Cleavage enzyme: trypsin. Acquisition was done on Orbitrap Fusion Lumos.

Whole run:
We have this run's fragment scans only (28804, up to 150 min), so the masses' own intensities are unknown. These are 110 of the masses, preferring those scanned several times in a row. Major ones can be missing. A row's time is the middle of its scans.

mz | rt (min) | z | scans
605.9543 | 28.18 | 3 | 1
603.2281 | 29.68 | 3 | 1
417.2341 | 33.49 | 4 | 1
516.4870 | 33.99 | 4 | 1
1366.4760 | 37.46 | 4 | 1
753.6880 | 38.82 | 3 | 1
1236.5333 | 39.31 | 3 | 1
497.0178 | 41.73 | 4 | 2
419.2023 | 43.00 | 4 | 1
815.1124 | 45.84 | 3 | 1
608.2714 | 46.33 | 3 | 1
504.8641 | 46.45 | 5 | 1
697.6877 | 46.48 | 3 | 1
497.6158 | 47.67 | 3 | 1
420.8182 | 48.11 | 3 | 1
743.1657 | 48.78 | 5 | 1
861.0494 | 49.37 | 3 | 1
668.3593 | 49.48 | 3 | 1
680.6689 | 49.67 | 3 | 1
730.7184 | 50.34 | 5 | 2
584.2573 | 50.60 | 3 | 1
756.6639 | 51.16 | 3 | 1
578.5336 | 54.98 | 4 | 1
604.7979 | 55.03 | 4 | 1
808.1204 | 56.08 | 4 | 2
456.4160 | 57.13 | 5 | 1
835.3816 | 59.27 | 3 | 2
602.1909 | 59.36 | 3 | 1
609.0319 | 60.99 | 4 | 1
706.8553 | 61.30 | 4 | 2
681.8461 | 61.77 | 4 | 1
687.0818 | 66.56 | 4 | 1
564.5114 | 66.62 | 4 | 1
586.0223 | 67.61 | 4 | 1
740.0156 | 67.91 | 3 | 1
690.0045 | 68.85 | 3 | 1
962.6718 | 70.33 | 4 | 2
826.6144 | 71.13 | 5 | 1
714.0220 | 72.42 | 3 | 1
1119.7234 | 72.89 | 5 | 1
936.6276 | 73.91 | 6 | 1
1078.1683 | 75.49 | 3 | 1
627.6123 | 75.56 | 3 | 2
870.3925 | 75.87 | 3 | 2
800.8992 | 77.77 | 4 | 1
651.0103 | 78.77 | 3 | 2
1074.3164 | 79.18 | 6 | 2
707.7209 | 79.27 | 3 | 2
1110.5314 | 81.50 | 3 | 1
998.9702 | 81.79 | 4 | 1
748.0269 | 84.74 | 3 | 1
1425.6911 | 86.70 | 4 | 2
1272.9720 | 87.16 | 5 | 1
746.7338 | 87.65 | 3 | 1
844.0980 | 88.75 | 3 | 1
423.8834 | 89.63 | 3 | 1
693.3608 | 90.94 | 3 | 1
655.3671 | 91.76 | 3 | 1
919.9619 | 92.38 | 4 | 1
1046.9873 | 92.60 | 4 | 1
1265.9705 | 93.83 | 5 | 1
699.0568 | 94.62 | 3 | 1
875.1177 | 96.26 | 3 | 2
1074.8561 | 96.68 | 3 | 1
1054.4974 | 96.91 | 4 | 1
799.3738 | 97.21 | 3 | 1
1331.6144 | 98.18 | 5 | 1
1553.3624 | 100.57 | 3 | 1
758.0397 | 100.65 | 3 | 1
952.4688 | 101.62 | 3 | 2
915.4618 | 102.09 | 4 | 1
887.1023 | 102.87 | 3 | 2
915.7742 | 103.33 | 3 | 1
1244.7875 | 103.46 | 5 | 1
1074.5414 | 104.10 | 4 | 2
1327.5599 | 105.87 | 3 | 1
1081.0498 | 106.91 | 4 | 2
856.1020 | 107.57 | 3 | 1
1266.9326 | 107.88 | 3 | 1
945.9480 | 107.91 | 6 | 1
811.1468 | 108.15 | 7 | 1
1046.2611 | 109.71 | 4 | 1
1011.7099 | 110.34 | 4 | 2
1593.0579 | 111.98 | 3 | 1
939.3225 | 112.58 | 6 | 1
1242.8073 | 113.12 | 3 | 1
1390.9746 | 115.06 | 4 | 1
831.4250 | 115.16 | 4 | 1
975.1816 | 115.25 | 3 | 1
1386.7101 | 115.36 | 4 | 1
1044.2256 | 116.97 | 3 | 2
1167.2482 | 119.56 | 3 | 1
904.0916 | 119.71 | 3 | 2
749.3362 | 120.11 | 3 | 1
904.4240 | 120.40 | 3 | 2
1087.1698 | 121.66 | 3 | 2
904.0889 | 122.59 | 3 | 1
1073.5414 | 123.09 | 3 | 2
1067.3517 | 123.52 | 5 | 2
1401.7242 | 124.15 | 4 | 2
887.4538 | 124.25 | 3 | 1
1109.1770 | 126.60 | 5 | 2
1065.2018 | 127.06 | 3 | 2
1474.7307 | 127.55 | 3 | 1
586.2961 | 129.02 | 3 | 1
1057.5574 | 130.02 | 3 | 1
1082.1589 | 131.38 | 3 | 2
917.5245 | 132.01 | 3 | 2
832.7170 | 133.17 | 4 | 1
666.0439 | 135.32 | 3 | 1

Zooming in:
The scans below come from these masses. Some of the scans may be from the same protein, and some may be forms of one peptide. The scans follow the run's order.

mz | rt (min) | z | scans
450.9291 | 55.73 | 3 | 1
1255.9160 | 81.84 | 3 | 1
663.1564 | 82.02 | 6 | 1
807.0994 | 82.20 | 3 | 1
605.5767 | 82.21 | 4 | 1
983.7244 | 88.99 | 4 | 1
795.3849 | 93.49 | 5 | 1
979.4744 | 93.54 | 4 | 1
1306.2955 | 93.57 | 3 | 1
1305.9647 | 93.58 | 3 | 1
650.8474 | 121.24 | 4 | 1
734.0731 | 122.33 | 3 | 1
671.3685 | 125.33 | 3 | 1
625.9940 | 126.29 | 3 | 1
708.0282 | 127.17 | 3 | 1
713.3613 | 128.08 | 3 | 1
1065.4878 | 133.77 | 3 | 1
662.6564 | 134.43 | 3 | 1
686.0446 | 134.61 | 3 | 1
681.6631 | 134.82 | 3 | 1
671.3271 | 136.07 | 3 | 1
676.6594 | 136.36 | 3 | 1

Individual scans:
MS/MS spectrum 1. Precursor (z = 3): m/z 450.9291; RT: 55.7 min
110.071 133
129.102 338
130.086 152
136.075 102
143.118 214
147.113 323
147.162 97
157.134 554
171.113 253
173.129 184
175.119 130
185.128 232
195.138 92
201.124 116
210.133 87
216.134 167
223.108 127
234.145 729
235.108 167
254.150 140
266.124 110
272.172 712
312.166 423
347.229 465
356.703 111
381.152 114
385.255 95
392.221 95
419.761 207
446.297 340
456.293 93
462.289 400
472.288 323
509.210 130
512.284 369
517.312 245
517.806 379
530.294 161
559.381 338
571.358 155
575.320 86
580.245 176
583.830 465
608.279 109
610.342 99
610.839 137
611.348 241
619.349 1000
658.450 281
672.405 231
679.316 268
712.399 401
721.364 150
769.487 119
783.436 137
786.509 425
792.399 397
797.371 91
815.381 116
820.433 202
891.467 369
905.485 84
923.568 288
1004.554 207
Peptide call: LADQHQVIVLSK
Estimated confidence: 99%
Next best: nothing close
Interpreted peaks:
imm. H 110.07
y1-H2O 129.10
y1-NH3 130.09
y1 147.11
a2 157.13
internal LS-CO 173.13
b2 185.13
internal LS 201.12
y2-H2O 216.13
y2 234.15
internal QH 266.12
y3 347.23
internal DQH 381.15
y4 446.30
y8++ 462.29
internal DQHQ 509.21
y9-H2O++ 517.31
y9-NH3++ 517.81
y5 559.38
y10-NH3++ 575.32
y10++ 583.83
y11-H2O++ 610.34
y11-NH3++ 610.84
y11++ 619.35
y6 658.45
y7-NH3 769.49
y7 786.51
b7 792.40
b8 905.49
y8 923.57
b9 1004.55

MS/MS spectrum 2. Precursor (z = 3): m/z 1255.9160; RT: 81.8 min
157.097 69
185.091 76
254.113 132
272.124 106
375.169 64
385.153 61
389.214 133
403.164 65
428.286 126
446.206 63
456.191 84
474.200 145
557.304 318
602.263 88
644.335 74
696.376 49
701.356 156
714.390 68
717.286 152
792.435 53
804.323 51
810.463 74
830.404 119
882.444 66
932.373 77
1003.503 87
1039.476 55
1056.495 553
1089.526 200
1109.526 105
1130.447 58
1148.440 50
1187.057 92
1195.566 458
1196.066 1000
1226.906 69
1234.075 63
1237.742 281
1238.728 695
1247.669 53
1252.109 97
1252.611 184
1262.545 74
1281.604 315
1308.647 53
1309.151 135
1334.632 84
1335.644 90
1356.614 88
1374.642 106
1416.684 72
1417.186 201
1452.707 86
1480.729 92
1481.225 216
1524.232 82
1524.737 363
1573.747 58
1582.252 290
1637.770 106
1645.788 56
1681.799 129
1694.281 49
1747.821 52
Peptide call: no confident match

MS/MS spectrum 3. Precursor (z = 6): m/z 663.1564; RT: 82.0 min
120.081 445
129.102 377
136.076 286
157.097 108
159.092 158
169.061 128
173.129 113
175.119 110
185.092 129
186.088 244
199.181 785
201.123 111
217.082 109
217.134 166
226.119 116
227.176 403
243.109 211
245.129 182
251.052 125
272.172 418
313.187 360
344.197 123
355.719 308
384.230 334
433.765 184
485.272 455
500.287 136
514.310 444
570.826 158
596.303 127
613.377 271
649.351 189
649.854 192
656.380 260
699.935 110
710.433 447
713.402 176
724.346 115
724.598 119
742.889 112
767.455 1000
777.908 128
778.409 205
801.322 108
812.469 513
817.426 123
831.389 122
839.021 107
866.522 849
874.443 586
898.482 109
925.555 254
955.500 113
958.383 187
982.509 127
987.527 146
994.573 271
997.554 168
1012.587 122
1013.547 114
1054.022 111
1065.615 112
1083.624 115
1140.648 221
Peptide call: IIFPSTSEVYGM(ox)C(cam)SDK(ac)YFDEDHSNLIVGPVNKPR at M+1
Estimated confidence: 50%
Next best: anything else, probability 50%
Interpreted peaks:
imm. F 120.08
internal VG-CO 129.10
imm. Y 136.08
internal VG 157.10
y1 175.12
internal PS 185.09
a2 199.18
internal SE 217.08
internal FP-CO 217.13
b2 227.18
internal FP 245.13
y2 272.17
y6++ 355.72
y7++ 384.23
y8++ 433.77
y4 514.31
y5 613.38
y6 710.43
y7 767.46
y8 866.52

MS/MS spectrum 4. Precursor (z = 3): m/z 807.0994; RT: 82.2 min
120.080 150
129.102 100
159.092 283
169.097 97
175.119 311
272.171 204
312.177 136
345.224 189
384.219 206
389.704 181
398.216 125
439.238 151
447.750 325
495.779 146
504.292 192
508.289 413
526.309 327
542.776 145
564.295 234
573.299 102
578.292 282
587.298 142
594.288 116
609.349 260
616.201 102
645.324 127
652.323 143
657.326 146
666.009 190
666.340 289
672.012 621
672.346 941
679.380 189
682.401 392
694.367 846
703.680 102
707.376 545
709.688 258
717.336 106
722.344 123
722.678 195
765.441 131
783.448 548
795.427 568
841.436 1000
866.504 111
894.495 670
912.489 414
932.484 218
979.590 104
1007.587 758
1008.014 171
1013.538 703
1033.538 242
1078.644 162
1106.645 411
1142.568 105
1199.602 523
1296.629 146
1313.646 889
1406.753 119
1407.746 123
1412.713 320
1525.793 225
Peptide call: GRAPLNWVLVNGETETGVTLHR
Estimated confidence: 99%
Next best: nothing close
Interpreted peaks:
imm. W 159.09
internal AP 169.10
y1 175.12
y2 312.18
b7-NH3++ 389.70
b7++ 398.22
b8-NH3++ 439.24
b8++ 447.75
b9-NH3++ 495.78
b9++ 504.29
y4 526.31
b6 609.35
y12++ 657.33
y6 682.40
y7-H2O 765.44
y7 783.45
b7 795.43
a8 866.50
b8 894.50
y8 912.49
a9 979.59
b9 1007.59
y9 1013.54
b10 1106.65
y11 1199.60
y12-NH3 1296.63
y12 1313.65
b13 1406.75
b13 iso1 1407.75
y13 1412.71
y14 1525.79

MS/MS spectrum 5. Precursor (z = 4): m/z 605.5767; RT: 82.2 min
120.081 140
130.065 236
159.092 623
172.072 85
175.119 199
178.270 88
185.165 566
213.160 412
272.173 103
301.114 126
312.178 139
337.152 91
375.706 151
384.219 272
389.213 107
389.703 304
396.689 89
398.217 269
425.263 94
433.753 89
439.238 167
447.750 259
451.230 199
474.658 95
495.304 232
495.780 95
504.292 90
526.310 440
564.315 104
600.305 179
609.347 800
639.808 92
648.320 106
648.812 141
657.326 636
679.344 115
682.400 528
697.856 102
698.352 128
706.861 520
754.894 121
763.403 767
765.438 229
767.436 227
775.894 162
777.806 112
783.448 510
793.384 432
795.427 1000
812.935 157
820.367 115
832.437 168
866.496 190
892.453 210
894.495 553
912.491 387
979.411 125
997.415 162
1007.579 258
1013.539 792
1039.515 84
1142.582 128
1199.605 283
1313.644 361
The same neutral mass as scan 4, in a different charge state and at about the same time. Shared peaks include scan 4's y4, y6, y7, y8, y9, y11, y12 and y12++.
Peptide call: GRAPLNWVLVNGETETGVTLHR
Estimated confidence: 99%
Next best: nothing close
Interpreted peaks:
imm. W 159.09
internal NG 172.07
y1 175.12
internal VL-CO 185.17
internal VL 213.16
internal NGE 301.11
y2 312.18
b7-H2O++ 389.21
b7-NH3++ 389.70
b7++ 398.22
y3 425.26
b8-NH3++ 439.24
b8++ 447.75
b5 495.30
b9-NH3++ 495.78
b9++ 504.29
y4 526.31
y11++ 600.31
b6 609.35
y12-H2O++ 648.32
y12-NH3++ 648.81
y12++ 657.33
y6 682.40
y13-H2O++ 697.86
y13-NH3++ 698.35
y13++ 706.86
y14-NH3++ 754.89
y14++ 763.40
y7-H2O 765.44
a7 767.44
y7 783.45
b7 795.43
y15++ 812.94
a8 866.50
b8 894.50
y8 912.49
b9 1007.58
y9 1013.54
y10 1142.58
y11 1199.61
y12 1313.64

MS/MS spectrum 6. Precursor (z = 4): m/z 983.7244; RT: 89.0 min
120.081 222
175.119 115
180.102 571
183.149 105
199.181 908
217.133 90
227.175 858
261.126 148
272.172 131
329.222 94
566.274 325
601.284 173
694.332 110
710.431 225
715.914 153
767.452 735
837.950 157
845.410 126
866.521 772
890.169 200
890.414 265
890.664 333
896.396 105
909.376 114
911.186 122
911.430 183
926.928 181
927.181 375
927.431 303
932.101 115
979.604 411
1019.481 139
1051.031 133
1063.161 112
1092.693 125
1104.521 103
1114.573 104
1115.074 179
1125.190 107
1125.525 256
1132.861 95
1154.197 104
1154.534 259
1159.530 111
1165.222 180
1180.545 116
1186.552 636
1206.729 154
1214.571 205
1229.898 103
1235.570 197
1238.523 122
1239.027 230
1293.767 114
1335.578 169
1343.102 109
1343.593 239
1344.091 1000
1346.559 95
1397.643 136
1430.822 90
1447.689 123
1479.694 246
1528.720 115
Peptide call: IIFPSTSEVYGM(ox)C(cam)SDKYFDEDHSNLIVGPVNKPR at M+1
Estimated confidence: 99%
Next best: nothing close
Interpreted peaks:
imm. F 120.08
y1 175.12
a2 199.18
b2 227.18
y2 272.17
internal PSTSEV 601.28
y6 710.43
y13++ 715.91
y7 767.45
y15++ 837.95
y8 866.52
y31++++ 890.17
y31++++ iso1 890.41
y31++++ iso2 890.66
y32++++ 926.93
y32++++ iso1 927.18
y32++++ iso2 927.43
y24+++ 932.10
y9 979.60
y26+++ 1019.48
y10 1092.69
y19++ 1114.57
y19++ iso1 1115.07
y29+++ 1125.19
y29+++ iso1 1125.53
y30+++ 1154.20
y30+++ iso1 1154.53
y31+++ 1186.55
y11 1206.73
y32+++ 1235.57
y12 1293.77
y24++ 1397.64
y13 1430.82
y26++ 1528.72

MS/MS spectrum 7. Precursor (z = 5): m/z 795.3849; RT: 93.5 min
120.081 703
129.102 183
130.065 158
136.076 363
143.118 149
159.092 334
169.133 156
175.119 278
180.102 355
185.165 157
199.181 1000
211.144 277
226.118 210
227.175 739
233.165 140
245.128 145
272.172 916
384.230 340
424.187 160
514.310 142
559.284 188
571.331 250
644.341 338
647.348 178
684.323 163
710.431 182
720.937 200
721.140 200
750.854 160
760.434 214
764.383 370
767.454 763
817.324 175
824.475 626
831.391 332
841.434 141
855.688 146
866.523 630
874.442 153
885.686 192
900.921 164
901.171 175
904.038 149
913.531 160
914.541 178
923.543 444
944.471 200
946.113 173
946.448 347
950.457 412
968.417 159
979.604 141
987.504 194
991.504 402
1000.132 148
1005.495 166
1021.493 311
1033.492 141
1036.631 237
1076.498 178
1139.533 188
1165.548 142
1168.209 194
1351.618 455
Peptide call: unidentified

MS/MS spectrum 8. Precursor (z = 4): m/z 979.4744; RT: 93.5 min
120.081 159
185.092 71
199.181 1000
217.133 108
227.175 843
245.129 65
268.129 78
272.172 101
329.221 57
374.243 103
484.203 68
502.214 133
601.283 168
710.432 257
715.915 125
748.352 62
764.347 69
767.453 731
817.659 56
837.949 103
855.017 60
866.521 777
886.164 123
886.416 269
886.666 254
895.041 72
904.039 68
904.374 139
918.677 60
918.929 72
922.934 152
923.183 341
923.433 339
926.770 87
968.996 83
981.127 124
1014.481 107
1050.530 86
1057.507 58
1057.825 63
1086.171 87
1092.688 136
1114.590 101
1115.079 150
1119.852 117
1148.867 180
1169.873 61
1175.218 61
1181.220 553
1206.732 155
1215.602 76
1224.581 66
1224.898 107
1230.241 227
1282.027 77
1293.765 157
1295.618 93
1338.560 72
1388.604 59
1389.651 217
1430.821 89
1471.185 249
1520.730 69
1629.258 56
Peptide call: IIFPSTSEVYGMC(cam)SDKYFDEDHSNLIVGPVNKPR
Estimated confidence: 99%
Next best: nothing close
Interpreted peaks:
imm. F 120.08
internal PS 185.09
a2 199.18
internal FP-CO 217.13
b2 227.18
internal FP 245.13
y2 272.17
b3 374.24
internal PSTSE 502.21
internal PSTSEV 601.28
y6 710.43
y13++ 715.92
y7 767.45
y15++ 837.95
y8 866.52
y31++++ 886.16
y31++++ iso1 886.42
y31++++ iso2 886.67
y32++++ 922.93
y32++++ iso1 923.18
y32++++ iso2 923.43
y24+++ 926.77
y17++ 969.00
y25+++ 981.13
y18++ 1050.53
y28+++ 1086.17
y10 1092.69
y29+++ 1119.85
y30+++ 1148.87
y31+++ 1181.22
y11 1206.73
y21++ 1215.60
y32+++ 1230.24
y12 1293.77
y22++ 1295.62
y24++ 1389.65
y13 1430.82
y25++ 1471.19
y26++ 1520.73

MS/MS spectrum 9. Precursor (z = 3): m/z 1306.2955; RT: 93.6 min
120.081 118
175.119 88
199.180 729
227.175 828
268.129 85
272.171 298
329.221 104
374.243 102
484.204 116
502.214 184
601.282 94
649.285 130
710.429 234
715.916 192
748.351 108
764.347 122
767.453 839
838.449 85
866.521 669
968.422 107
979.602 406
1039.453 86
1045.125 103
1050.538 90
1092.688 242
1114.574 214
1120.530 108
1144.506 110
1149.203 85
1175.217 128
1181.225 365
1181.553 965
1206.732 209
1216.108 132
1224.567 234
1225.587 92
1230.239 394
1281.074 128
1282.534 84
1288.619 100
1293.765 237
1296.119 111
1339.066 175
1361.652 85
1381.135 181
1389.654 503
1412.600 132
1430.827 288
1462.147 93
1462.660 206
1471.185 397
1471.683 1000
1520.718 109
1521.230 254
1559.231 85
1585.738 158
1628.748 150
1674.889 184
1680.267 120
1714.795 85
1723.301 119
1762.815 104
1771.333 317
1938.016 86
Peptide call: IIFPSTSEVYGMC(cam)SDKYFDEDHSNLIVGPVNKPR at M+2
Estimated confidence: 99%
Next best: nothing close
Interpreted peaks:
imm. F 120.08
y1 175.12
a2 199.18
b2 227.18
y2 272.17
b3 374.24
internal PSTSE 502.21
internal PSTSEV 601.28
y6 710.43
y13++ 715.92
y7 767.45
y8 866.52
y9 979.60
y18++ 1050.54
y10 1092.69
y19++ 1114.57
y31+++ 1181.23
y31+++ iso1 1181.55
y11 1206.73
y32+++ 1230.24
y12 1293.77
y24-NH3++ 1381.14
y24++ 1389.65
y13 1430.83
y25-NH3++ 1462.66
y25++ 1471.19
y25++ iso1 1471.68
y26++ 1520.72
y26++ iso1 1521.23
y28++ 1628.75
y15 1674.89
y31-NH3++ 1762.82
y31++ 1771.33

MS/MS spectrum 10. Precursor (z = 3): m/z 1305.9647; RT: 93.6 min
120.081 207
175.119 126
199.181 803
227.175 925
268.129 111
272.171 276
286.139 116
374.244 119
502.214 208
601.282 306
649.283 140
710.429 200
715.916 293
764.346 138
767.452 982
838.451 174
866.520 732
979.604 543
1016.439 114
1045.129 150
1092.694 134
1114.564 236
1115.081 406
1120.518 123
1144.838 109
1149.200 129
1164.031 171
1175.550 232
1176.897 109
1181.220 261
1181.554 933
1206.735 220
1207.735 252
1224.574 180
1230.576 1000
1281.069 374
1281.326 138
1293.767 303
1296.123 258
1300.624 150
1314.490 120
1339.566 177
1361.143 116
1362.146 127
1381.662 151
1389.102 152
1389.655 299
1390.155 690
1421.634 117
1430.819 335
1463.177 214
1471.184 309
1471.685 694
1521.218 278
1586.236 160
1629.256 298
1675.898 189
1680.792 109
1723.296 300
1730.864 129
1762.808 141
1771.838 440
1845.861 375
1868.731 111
Peptide call: IIFPSTSEVYGMC(cam)SDKYFDEDHSNLIVGPVNKPR at M+1
Estimated confidence: 90%
Next best: nothing close
Interpreted peaks:
imm. F 120.08
y1 175.12
a2 199.18
b2 227.18
internal PST-H2O 268.13
y2 272.17
internal PST 286.14
b3 374.24
internal PSTSE 502.21
internal PSTSEV 601.28
y6 710.43
y13++ 715.92
y7 767.45
y8 866.52
y9 979.60
y10 1092.69
y19++ 1114.56
y31+++ 1181.22
y31+++ iso1 1181.55
y11 1206.74
y11 iso1 1207.74
y12 1293.77
y23++ 1361.14
y24++ 1389.66
y24++ iso1 1390.16
y13 1430.82
y25++ 1471.18
y25++ iso1 1471.69
y31-NH3++ 1762.81

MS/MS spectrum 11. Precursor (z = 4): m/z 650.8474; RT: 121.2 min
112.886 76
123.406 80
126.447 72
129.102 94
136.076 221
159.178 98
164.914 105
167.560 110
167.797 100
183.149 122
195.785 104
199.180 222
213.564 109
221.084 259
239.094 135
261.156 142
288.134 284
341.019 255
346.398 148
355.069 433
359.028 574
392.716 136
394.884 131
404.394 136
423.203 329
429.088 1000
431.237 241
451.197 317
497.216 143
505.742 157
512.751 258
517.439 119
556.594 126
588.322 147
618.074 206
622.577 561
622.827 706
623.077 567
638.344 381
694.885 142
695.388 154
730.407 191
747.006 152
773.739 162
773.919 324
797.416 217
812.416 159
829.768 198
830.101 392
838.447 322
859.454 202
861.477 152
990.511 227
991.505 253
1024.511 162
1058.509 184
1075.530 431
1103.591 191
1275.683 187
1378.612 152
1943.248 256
Peptide call: LPADDKTAIESALTALETALKGEDK
Estimated confidence: 99%
Next best: nothing close
Interpreted peaks:
y1-H2O 129.10
a2 183.15
y8++ 431.24
y24++++ 622.58
y24++++ iso1 622.83
y24++++ iso2 623.08
y12++ 638.34
y13++ 694.89
y13++ iso1 695.39
y14++ 730.41
y22+++ 773.74
y15++ 773.92
y23+++ 797.42
b8 812.42
y24+++ 829.77
y24+++ iso1 830.10
y16++ 838.45
y8 861.48
y9 990.51
y10 1103.59
y12 1275.68

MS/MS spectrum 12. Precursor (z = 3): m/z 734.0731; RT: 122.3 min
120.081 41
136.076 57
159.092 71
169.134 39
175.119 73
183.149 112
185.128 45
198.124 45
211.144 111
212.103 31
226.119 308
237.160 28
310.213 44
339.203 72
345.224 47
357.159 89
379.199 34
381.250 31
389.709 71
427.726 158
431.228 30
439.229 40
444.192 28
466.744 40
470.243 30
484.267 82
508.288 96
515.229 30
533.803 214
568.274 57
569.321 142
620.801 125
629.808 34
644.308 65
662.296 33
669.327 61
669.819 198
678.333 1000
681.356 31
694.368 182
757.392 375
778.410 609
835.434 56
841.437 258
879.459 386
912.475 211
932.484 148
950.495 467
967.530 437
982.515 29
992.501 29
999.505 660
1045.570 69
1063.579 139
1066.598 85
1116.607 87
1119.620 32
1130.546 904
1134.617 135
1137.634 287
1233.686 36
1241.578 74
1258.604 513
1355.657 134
Peptide call: K(ac)C(cam)DVVLPLVAIATPIEYTR
Estimated confidence: 50%
Next best: (ac)-KC(cam)DVVLPLVAIATPIEYTR, probability 25%; anything else, probability 25%
Interpreted peaks, taking the likeliest candidate:
imm. Y 136.08
y1 175.12
internal LP-CO 183.15
internal AI 185.13
internal LP 211.14
internal VLP 310.21
b6++ 379.20
internal PLVA 381.25
y6++ 389.71
b7++ 427.73
y7-H2O++ 431.23
y3 439.23
y8-H2O++ 466.74
b8++ 484.27
b9++ 533.80
y4 568.27
b10++ 569.32
b5 644.31
y5 681.36
b6 757.39
y6 778.41
y7 879.46
y8-H2O 932.48
y8 950.50
b8 967.53
y9-H2O 1045.57
y9 1063.58
b9 1066.60
y10-H2O 1116.61
b10-H2O 1119.62
y10 1134.62
b10 1137.63
y11 1233.69

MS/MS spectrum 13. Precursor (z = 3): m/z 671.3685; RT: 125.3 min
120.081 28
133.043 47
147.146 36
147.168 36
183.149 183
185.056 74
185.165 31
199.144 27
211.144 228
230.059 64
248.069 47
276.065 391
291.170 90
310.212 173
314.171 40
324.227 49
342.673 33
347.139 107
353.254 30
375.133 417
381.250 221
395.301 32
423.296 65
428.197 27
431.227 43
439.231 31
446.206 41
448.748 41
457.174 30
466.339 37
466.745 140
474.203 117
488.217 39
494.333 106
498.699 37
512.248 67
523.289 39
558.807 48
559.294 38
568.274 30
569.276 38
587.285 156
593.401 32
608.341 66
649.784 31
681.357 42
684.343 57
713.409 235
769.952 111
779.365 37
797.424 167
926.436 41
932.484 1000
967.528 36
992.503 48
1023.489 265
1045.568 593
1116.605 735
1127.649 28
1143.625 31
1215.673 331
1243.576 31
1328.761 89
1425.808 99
Peptide call: C(cam)DVVLPLVAIAT(-h2o)PIEYTR
Estimated confidence: 85%
Next best: anything else, probability 15%
Interpreted peaks:
a1 133.04
internal LP-CO 183.15
internal VV 199.14
internal LP 211.14
a2 248.07
b2 276.07
internal VLP 310.21
internal DVV 314.17
internal LPL 324.23
a3 347.14
b3 375.13
internal PLVA 381.25
internal VLPL 423.30
y7++ 431.23
y3 439.23
a4 446.21
y8++ 466.75
b4 474.20
internal PLVAI 494.33
y9++ 523.29
y10++ 558.81
a5 559.29
y4 568.27
b5-H2O 569.28
b5 587.29
y11++ 608.34
y5 681.36
b6 684.34
y13++ 713.41
y14++ 769.95
b7 797.42
y8 932.48
b9 967.53
y9 1045.57
y10 1116.61
y11 1215.67
y12 1328.76
y13 1425.81

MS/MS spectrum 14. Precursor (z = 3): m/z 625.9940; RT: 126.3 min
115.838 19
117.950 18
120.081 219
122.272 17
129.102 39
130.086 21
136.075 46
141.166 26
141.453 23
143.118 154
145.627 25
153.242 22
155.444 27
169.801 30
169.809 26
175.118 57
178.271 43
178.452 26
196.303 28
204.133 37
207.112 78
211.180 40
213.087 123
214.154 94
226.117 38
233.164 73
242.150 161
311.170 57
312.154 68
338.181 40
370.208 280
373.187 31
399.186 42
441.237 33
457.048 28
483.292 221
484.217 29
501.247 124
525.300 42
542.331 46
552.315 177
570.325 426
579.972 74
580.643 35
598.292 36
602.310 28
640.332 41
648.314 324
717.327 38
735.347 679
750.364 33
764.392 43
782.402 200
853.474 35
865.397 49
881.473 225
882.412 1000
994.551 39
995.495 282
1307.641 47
Peptide call: (carb)-IAQLSPEVIFSFYYR
Estimated confidence: 85%
Next best: anything else, probability 15%
Interpreted peaks:
imm. F 120.08
a1 129.10
imm. Y 136.08
y1 175.12
internal QL-CO 214.15
internal QL 242.15
y2 338.18
y3-NH3 484.22
y3 501.25
y4 648.31
y5-H2O 717.33
y5 735.35
b7-H2O 764.39
b7 782.40
a8 853.47
b8 881.47
y6 882.41
b9 994.55
y7 995.50

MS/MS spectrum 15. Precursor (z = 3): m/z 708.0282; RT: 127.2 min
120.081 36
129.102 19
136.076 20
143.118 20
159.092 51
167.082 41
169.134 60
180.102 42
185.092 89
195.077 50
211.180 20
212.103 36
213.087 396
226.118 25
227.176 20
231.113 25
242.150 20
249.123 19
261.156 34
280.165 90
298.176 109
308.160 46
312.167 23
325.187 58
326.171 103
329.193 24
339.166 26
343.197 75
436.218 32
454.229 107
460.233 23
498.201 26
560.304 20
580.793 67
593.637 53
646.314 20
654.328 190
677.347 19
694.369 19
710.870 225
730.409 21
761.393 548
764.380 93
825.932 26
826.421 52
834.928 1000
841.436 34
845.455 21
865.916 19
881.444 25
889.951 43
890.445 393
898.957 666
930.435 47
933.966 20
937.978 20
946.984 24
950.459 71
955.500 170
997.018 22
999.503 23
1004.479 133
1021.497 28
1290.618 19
Peptide call: (+26)-EGLQFTLFRPFNWMGPR
Estimated confidence: 55%
Next best: anything else, probability 45%
Interpreted peaks:
imm. F 120.08
imm. W 159.09
a2 185.09
b2-H2O 195.08
b2 213.09
internal FT-H2O 231.11
internal LQ 242.15
internal FT 249.12
a3 298.18
b3-H2O 308.16
y3-NH3 312.17
b3 326.17
y3 329.19
b4-H2O 436.22
b4 454.23
y4 460.23
y9++ 580.79
y5 646.31
y10++ 654.33
y11++ 710.87
y12++ 761.39
y13-NH3++ 826.42
y13++ 834.93
y14-H2O++ 889.95
y14-NH3++ 890.45
y14++ 898.96
y15-NH3++ 946.98
y15++ 955.50
y8 1004.48
y10-NH3 1290.62

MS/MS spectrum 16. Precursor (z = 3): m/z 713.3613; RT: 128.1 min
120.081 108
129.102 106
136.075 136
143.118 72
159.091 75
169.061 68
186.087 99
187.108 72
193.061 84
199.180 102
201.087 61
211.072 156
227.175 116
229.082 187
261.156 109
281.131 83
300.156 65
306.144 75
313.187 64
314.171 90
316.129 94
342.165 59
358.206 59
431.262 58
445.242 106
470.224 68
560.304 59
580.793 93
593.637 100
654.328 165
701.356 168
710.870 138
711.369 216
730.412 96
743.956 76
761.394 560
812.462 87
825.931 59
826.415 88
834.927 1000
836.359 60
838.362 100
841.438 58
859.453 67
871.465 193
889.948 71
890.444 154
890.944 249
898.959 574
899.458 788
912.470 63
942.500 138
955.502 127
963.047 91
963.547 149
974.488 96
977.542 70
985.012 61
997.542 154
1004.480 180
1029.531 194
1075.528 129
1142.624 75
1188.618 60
Peptide call: (ac)-EGLQFTLFRPFNWMGPR
Estimated confidence: 80%
Next best: anything else, probability 20%
Interpreted peaks:
imm. F 120.08
imm. W 159.09
a2 201.09
b2-H2O 211.07
b2 229.08
a3 314.17
b3 342.17
b4 470.22
y9++ 580.79
y10++ 654.33
y11++ 710.87
y11++ iso1 711.37
y12++ 761.39
y13-NH3++ 826.42
y13++ 834.93
y14-H2O++ 889.95
y14-NH3++ 890.44
y14-NH3++ iso1 890.94
y14++ 898.96
y14++ iso1 899.46
y15++ 955.50
y8 1004.48

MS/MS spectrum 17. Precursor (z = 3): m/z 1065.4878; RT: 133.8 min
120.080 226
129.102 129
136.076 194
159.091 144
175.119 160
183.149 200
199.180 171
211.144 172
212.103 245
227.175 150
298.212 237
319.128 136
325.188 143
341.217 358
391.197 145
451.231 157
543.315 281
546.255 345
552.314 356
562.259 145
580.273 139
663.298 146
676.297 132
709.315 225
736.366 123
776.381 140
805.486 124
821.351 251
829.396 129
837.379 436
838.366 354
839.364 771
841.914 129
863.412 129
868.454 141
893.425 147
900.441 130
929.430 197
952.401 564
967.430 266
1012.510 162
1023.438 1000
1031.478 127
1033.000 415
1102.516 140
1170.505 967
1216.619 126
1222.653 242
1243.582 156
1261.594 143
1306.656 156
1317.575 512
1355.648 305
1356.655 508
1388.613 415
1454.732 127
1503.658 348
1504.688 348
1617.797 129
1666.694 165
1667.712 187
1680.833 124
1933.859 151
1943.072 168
Peptide call: GEDITLFSPSDVPGLYDAFFADQEEFER
Estimated confidence: 98%
Next best: nothing close
Interpreted peaks:
imm. F 120.08
imm. Y 136.08
y1 175.12
y3 451.23
internal PGLYD 546.26
y4-H2O 562.26
y4 580.27
y5 709.32
b7 776.38
y6 837.38
b8 863.41
y7 952.40
y16++ 967.43
y8 1023.44
y9 1170.51
b12-H2O 1243.58
b12 1261.59
y10 1317.58
y11 1388.61
y26++ 1504.69
y13 1666.69
y13 iso1 1667.71
y16 1933.86

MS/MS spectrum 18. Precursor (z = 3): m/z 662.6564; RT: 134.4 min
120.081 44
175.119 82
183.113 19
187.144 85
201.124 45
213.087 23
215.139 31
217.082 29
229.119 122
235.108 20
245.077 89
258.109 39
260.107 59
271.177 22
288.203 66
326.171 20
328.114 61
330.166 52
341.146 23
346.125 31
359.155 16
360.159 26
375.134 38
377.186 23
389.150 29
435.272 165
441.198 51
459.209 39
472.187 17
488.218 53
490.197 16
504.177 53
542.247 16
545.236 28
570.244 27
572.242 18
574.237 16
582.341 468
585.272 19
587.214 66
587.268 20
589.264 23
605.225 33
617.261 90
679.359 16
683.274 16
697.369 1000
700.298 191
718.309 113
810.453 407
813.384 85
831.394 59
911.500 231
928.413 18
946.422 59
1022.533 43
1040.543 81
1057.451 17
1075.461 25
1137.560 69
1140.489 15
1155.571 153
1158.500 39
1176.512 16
Peptide call: IDMQETIDETLDFFLR
Estimated confidence: 99%
Next best: nothing close
Interpreted peaks:
imm. F 120.08
y1 175.12
internal TI-CO 187.14
a2 201.12
internal TI 215.14
internal DE-CO 217.08
b2 229.12
internal DE 245.08
internal QE 258.11
internal MQ 260.11
y2-NH3 271.18
y2 288.20
internal DET-H2O 328.11
internal TID 330.17
internal QET-H2O 341.15
internal DET 346.13
internal QET 359.16
b3 360.16
internal DMQ 375.13
internal MQE 389.15
y3 435.27
internal ETID 459.21
b4 488.22
internal MQET 490.20
internal DMQE 504.18
y4 582.34
a5 589.26
b5 617.26
y5-H2O 679.36
y5 697.37
b6-H2O 700.30
b6 718.31
y6 810.45
b7-H2O 813.38
b7 831.39
y7 911.50
b8-H2O 928.41
b8 946.42
y8-H2O 1022.53
y8 1040.54
b9-H2O 1057.45
b9 1075.46
y9-H2O 1137.56
y9 1155.57
b10-H2O 1158.50
b10 1176.51

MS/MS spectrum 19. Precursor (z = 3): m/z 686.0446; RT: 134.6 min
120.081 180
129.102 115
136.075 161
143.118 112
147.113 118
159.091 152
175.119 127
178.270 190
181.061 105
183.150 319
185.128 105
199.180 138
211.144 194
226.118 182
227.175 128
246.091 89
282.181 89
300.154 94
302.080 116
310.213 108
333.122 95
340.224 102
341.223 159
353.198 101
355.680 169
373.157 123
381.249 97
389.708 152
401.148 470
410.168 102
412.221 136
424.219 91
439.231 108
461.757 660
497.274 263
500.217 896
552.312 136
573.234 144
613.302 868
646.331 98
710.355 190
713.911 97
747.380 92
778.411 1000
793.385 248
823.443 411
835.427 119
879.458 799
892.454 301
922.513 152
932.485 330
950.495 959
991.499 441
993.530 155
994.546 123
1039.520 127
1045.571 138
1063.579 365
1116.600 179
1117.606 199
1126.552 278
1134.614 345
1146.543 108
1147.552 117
Peptide call: (+26)-C(cam)DVVLPLVAIATPIEYTR
Estimated confidence: 65%
Next best: anything else, probability 35%
Interpreted peaks:
imm. Y 136.08
y1 175.12
internal LP-CO 183.15
internal AI 185.13
internal LP 211.14
b2 302.08
internal VLP 310.21
a3 373.16
internal PLVA 381.25
y6++ 389.71
b3 401.15
y3 439.23
b4 500.22
b5 613.30
b6 710.36
y6 778.41
b7 823.44
y7 879.46
b8 922.51
y8-H2O 932.49
y8 950.50
y9-H2O 1045.57
y9 1063.58
y10-H2O 1116.60
y10-H2O iso1 1117.61
y10 1134.61

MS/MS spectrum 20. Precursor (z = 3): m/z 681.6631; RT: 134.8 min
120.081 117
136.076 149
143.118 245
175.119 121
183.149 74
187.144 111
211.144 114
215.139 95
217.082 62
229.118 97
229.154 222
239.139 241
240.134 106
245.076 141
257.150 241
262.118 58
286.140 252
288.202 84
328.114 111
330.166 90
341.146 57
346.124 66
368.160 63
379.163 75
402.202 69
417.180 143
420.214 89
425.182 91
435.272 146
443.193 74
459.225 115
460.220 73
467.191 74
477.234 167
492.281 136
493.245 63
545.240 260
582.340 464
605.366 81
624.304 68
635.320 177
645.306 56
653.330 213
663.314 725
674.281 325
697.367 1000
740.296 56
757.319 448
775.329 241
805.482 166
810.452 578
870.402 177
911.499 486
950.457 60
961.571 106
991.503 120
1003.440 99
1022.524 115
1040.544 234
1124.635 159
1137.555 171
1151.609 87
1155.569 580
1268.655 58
Against scan 18, the neutral mass is about 57.02 Da heavier. The peaks in common include scan 18's y2, y3, y4, y5, y6, y7, y8 and y9. Shifted by that mass: that scan's b2 to 286.14, b3 to 417.18, b4 to 545.24, b5 to 674.28, b6 to 775.33.
Peptide call: (cam)-IDMQETIDETLDFFLR
Estimated confidence: 55%
Next best: ID(cam)MQETIDETLDFFLR, probability 15%; anything else, probability 30%
Interpreted peaks, taking the likeliest candidate:
imm. F 120.08
a1 143.12
y1 175.12
internal TI-CO 187.14
internal TI 215.14
internal DE-CO 217.08
internal ID 229.12
internal DE 245.08
b2 286.14
y2 288.20
internal DET-H2O 328.11
internal TID 330.17
internal DET 346.12
b3 417.18
y3 435.27
internal TLDF 477.23
b4 545.24
y4 582.34
b5 674.28
y5 697.37
b6-H2O 757.32
b6 775.33
y6 810.45
b7-H2O 870.40
y7 911.50
b8 1003.44
y8-H2O 1022.52
y8 1040.54
y9-H2O 1137.56
y9 1155.57
y10 1268.66

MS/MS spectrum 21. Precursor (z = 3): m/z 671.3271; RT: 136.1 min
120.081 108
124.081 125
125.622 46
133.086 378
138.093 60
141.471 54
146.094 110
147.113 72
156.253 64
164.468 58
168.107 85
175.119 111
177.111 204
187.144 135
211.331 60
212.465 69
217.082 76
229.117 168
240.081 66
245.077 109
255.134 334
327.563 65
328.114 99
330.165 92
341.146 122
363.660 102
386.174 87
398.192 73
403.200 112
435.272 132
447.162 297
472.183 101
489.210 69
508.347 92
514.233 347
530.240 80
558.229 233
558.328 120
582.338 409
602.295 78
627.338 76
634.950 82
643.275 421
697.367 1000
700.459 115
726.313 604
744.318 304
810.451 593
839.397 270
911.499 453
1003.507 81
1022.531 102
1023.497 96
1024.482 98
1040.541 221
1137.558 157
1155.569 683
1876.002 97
Against scan 18, this peptide measures about 26.01 Da heavier. Recurring here: that scan's y1, y3, y4, y5, y6, y7, y8 and y9. Moved by the same mass: that scan's b2 to 255.13, b3 to 386.17, b4 to 514.23, b5 to 643.28, b6 to 744.32.
Peptide call: (+26)-IDMQETIDETLDFFLR
Estimated confidence: 90%
Next best: nothing close
Interpreted peaks:
imm. F 120.08
y1 175.12
internal DE-CO 217.08
internal ID 229.12
internal DE 245.08
b2 255.13
internal TID 330.17
b3 386.17
y3 435.27
b4 514.23
y4 582.34
b5 643.28
y5 697.37
b6-H2O 726.31
b6 744.32
y6 810.45
b7-H2O 839.40
y7 911.50
y8-H2O 1022.53
y8 1040.54
y9-H2O 1137.56
y9 1155.57

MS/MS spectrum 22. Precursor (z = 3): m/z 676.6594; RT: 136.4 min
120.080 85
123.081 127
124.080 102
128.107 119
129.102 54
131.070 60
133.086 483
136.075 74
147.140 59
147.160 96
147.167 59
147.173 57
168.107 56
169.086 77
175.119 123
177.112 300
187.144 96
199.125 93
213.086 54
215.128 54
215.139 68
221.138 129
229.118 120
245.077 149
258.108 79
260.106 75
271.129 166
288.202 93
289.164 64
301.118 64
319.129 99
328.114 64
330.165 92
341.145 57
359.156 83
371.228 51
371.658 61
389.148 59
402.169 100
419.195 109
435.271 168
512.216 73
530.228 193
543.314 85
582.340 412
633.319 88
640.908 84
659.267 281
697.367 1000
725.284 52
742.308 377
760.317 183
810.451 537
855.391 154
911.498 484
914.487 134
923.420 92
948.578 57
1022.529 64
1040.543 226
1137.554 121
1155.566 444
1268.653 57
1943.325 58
Relative to scan 18, the neutral mass is about 42.01 Da heavier. Recurring here: scan 18's y2, y3, y4, y5, y6, y7, y8 and y9. Shifted by that mass: that scan's b2 to 271.13, b3 to 402.17, b4 to 530.23, b5 to 659.27, b6 to 760.32.
Peptide call: (ac)-IDMQETIDETLDFFLR
Estimated confidence: 80%
Next best: anything else, probability 20%
Interpreted peaks:
imm. F 120.08
a1 128.11
y1 175.12
internal TI-CO 187.14
internal TI 215.14
internal ID 229.12
internal DE 245.08
internal QE 258.11
internal MQ 260.11
b2 271.13
y2 288.20
internal TID 330.17
internal QET-H2O 341.15
internal QET 359.16
internal MQE 389.15
b3 402.17
y3 435.27
b4-H2O 512.22
b4 530.23
y4 582.34
b5 659.27
y5 697.37
b6-H2O 742.31
b6 760.32
y6 810.45
b7-H2O 855.39
y7 911.50
y8-H2O 1022.53
y8 1040.54
y9-H2O 1137.55
y9 1155.57
y10 1268.65

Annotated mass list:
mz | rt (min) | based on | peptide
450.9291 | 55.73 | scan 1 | LADQHQVIVLSK
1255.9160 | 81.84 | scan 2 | unknown
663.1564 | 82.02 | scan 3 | IIFPSTSEVYGM(ox)C(cam)SDK(ac)YFDEDHSNLIVGPVNKPR at M+1 (uncertain)
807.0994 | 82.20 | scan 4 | GRAPLNWVLVNGETETGVTLHR
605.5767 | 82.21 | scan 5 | GRAPLNWVLVNGETETGVTLHR
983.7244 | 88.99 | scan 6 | IIFPSTSEVYGM(ox)C(cam)SDKYFDEDHSNLIVGPVNKPR at M+1
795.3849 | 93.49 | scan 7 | unknown
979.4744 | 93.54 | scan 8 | IIFPSTSEVYGMC(cam)SDKYFDEDHSNLIVGPVNKPR
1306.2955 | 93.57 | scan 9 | IIFPSTSEVYGMC(cam)SDKYFDEDHSNLIVGPVNKPR at M+2
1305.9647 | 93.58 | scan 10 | IIFPSTSEVYGMC(cam)SDKYFDEDHSNLIVGPVNKPR at M+1
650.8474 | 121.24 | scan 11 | LPADDKTAIESALTALETALKGEDK
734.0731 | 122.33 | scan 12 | K(ac)C(cam)DVVLPLVAIATPIEYTR (uncertain)
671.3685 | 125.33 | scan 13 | C(cam)DVVLPLVAIAT(-h2o)PIEYTR
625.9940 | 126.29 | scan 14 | (carb)-IAQLSPEVIFSFYYR
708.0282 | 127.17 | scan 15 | (+26)-EGLQFTLFRPFNWMGPR (uncertain)
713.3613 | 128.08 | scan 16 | (ac)-EGLQFTLFRPFNWMGPR (uncertain)
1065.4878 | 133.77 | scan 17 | GEDITLFSPSDVPGLYDAFFADQEEFER
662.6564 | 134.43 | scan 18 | IDMQETIDETLDFFLR
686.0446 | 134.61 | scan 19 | (+26)-C(cam)DVVLPLVAIATPIEYTR (uncertain)
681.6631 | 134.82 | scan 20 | (cam)-IDMQETIDETLDFFLR (uncertain)
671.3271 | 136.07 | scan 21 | (+26)-IDMQETIDETLDFFLR
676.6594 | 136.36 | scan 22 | (ac)-IDMQETIDETLDFFLR (uncertain)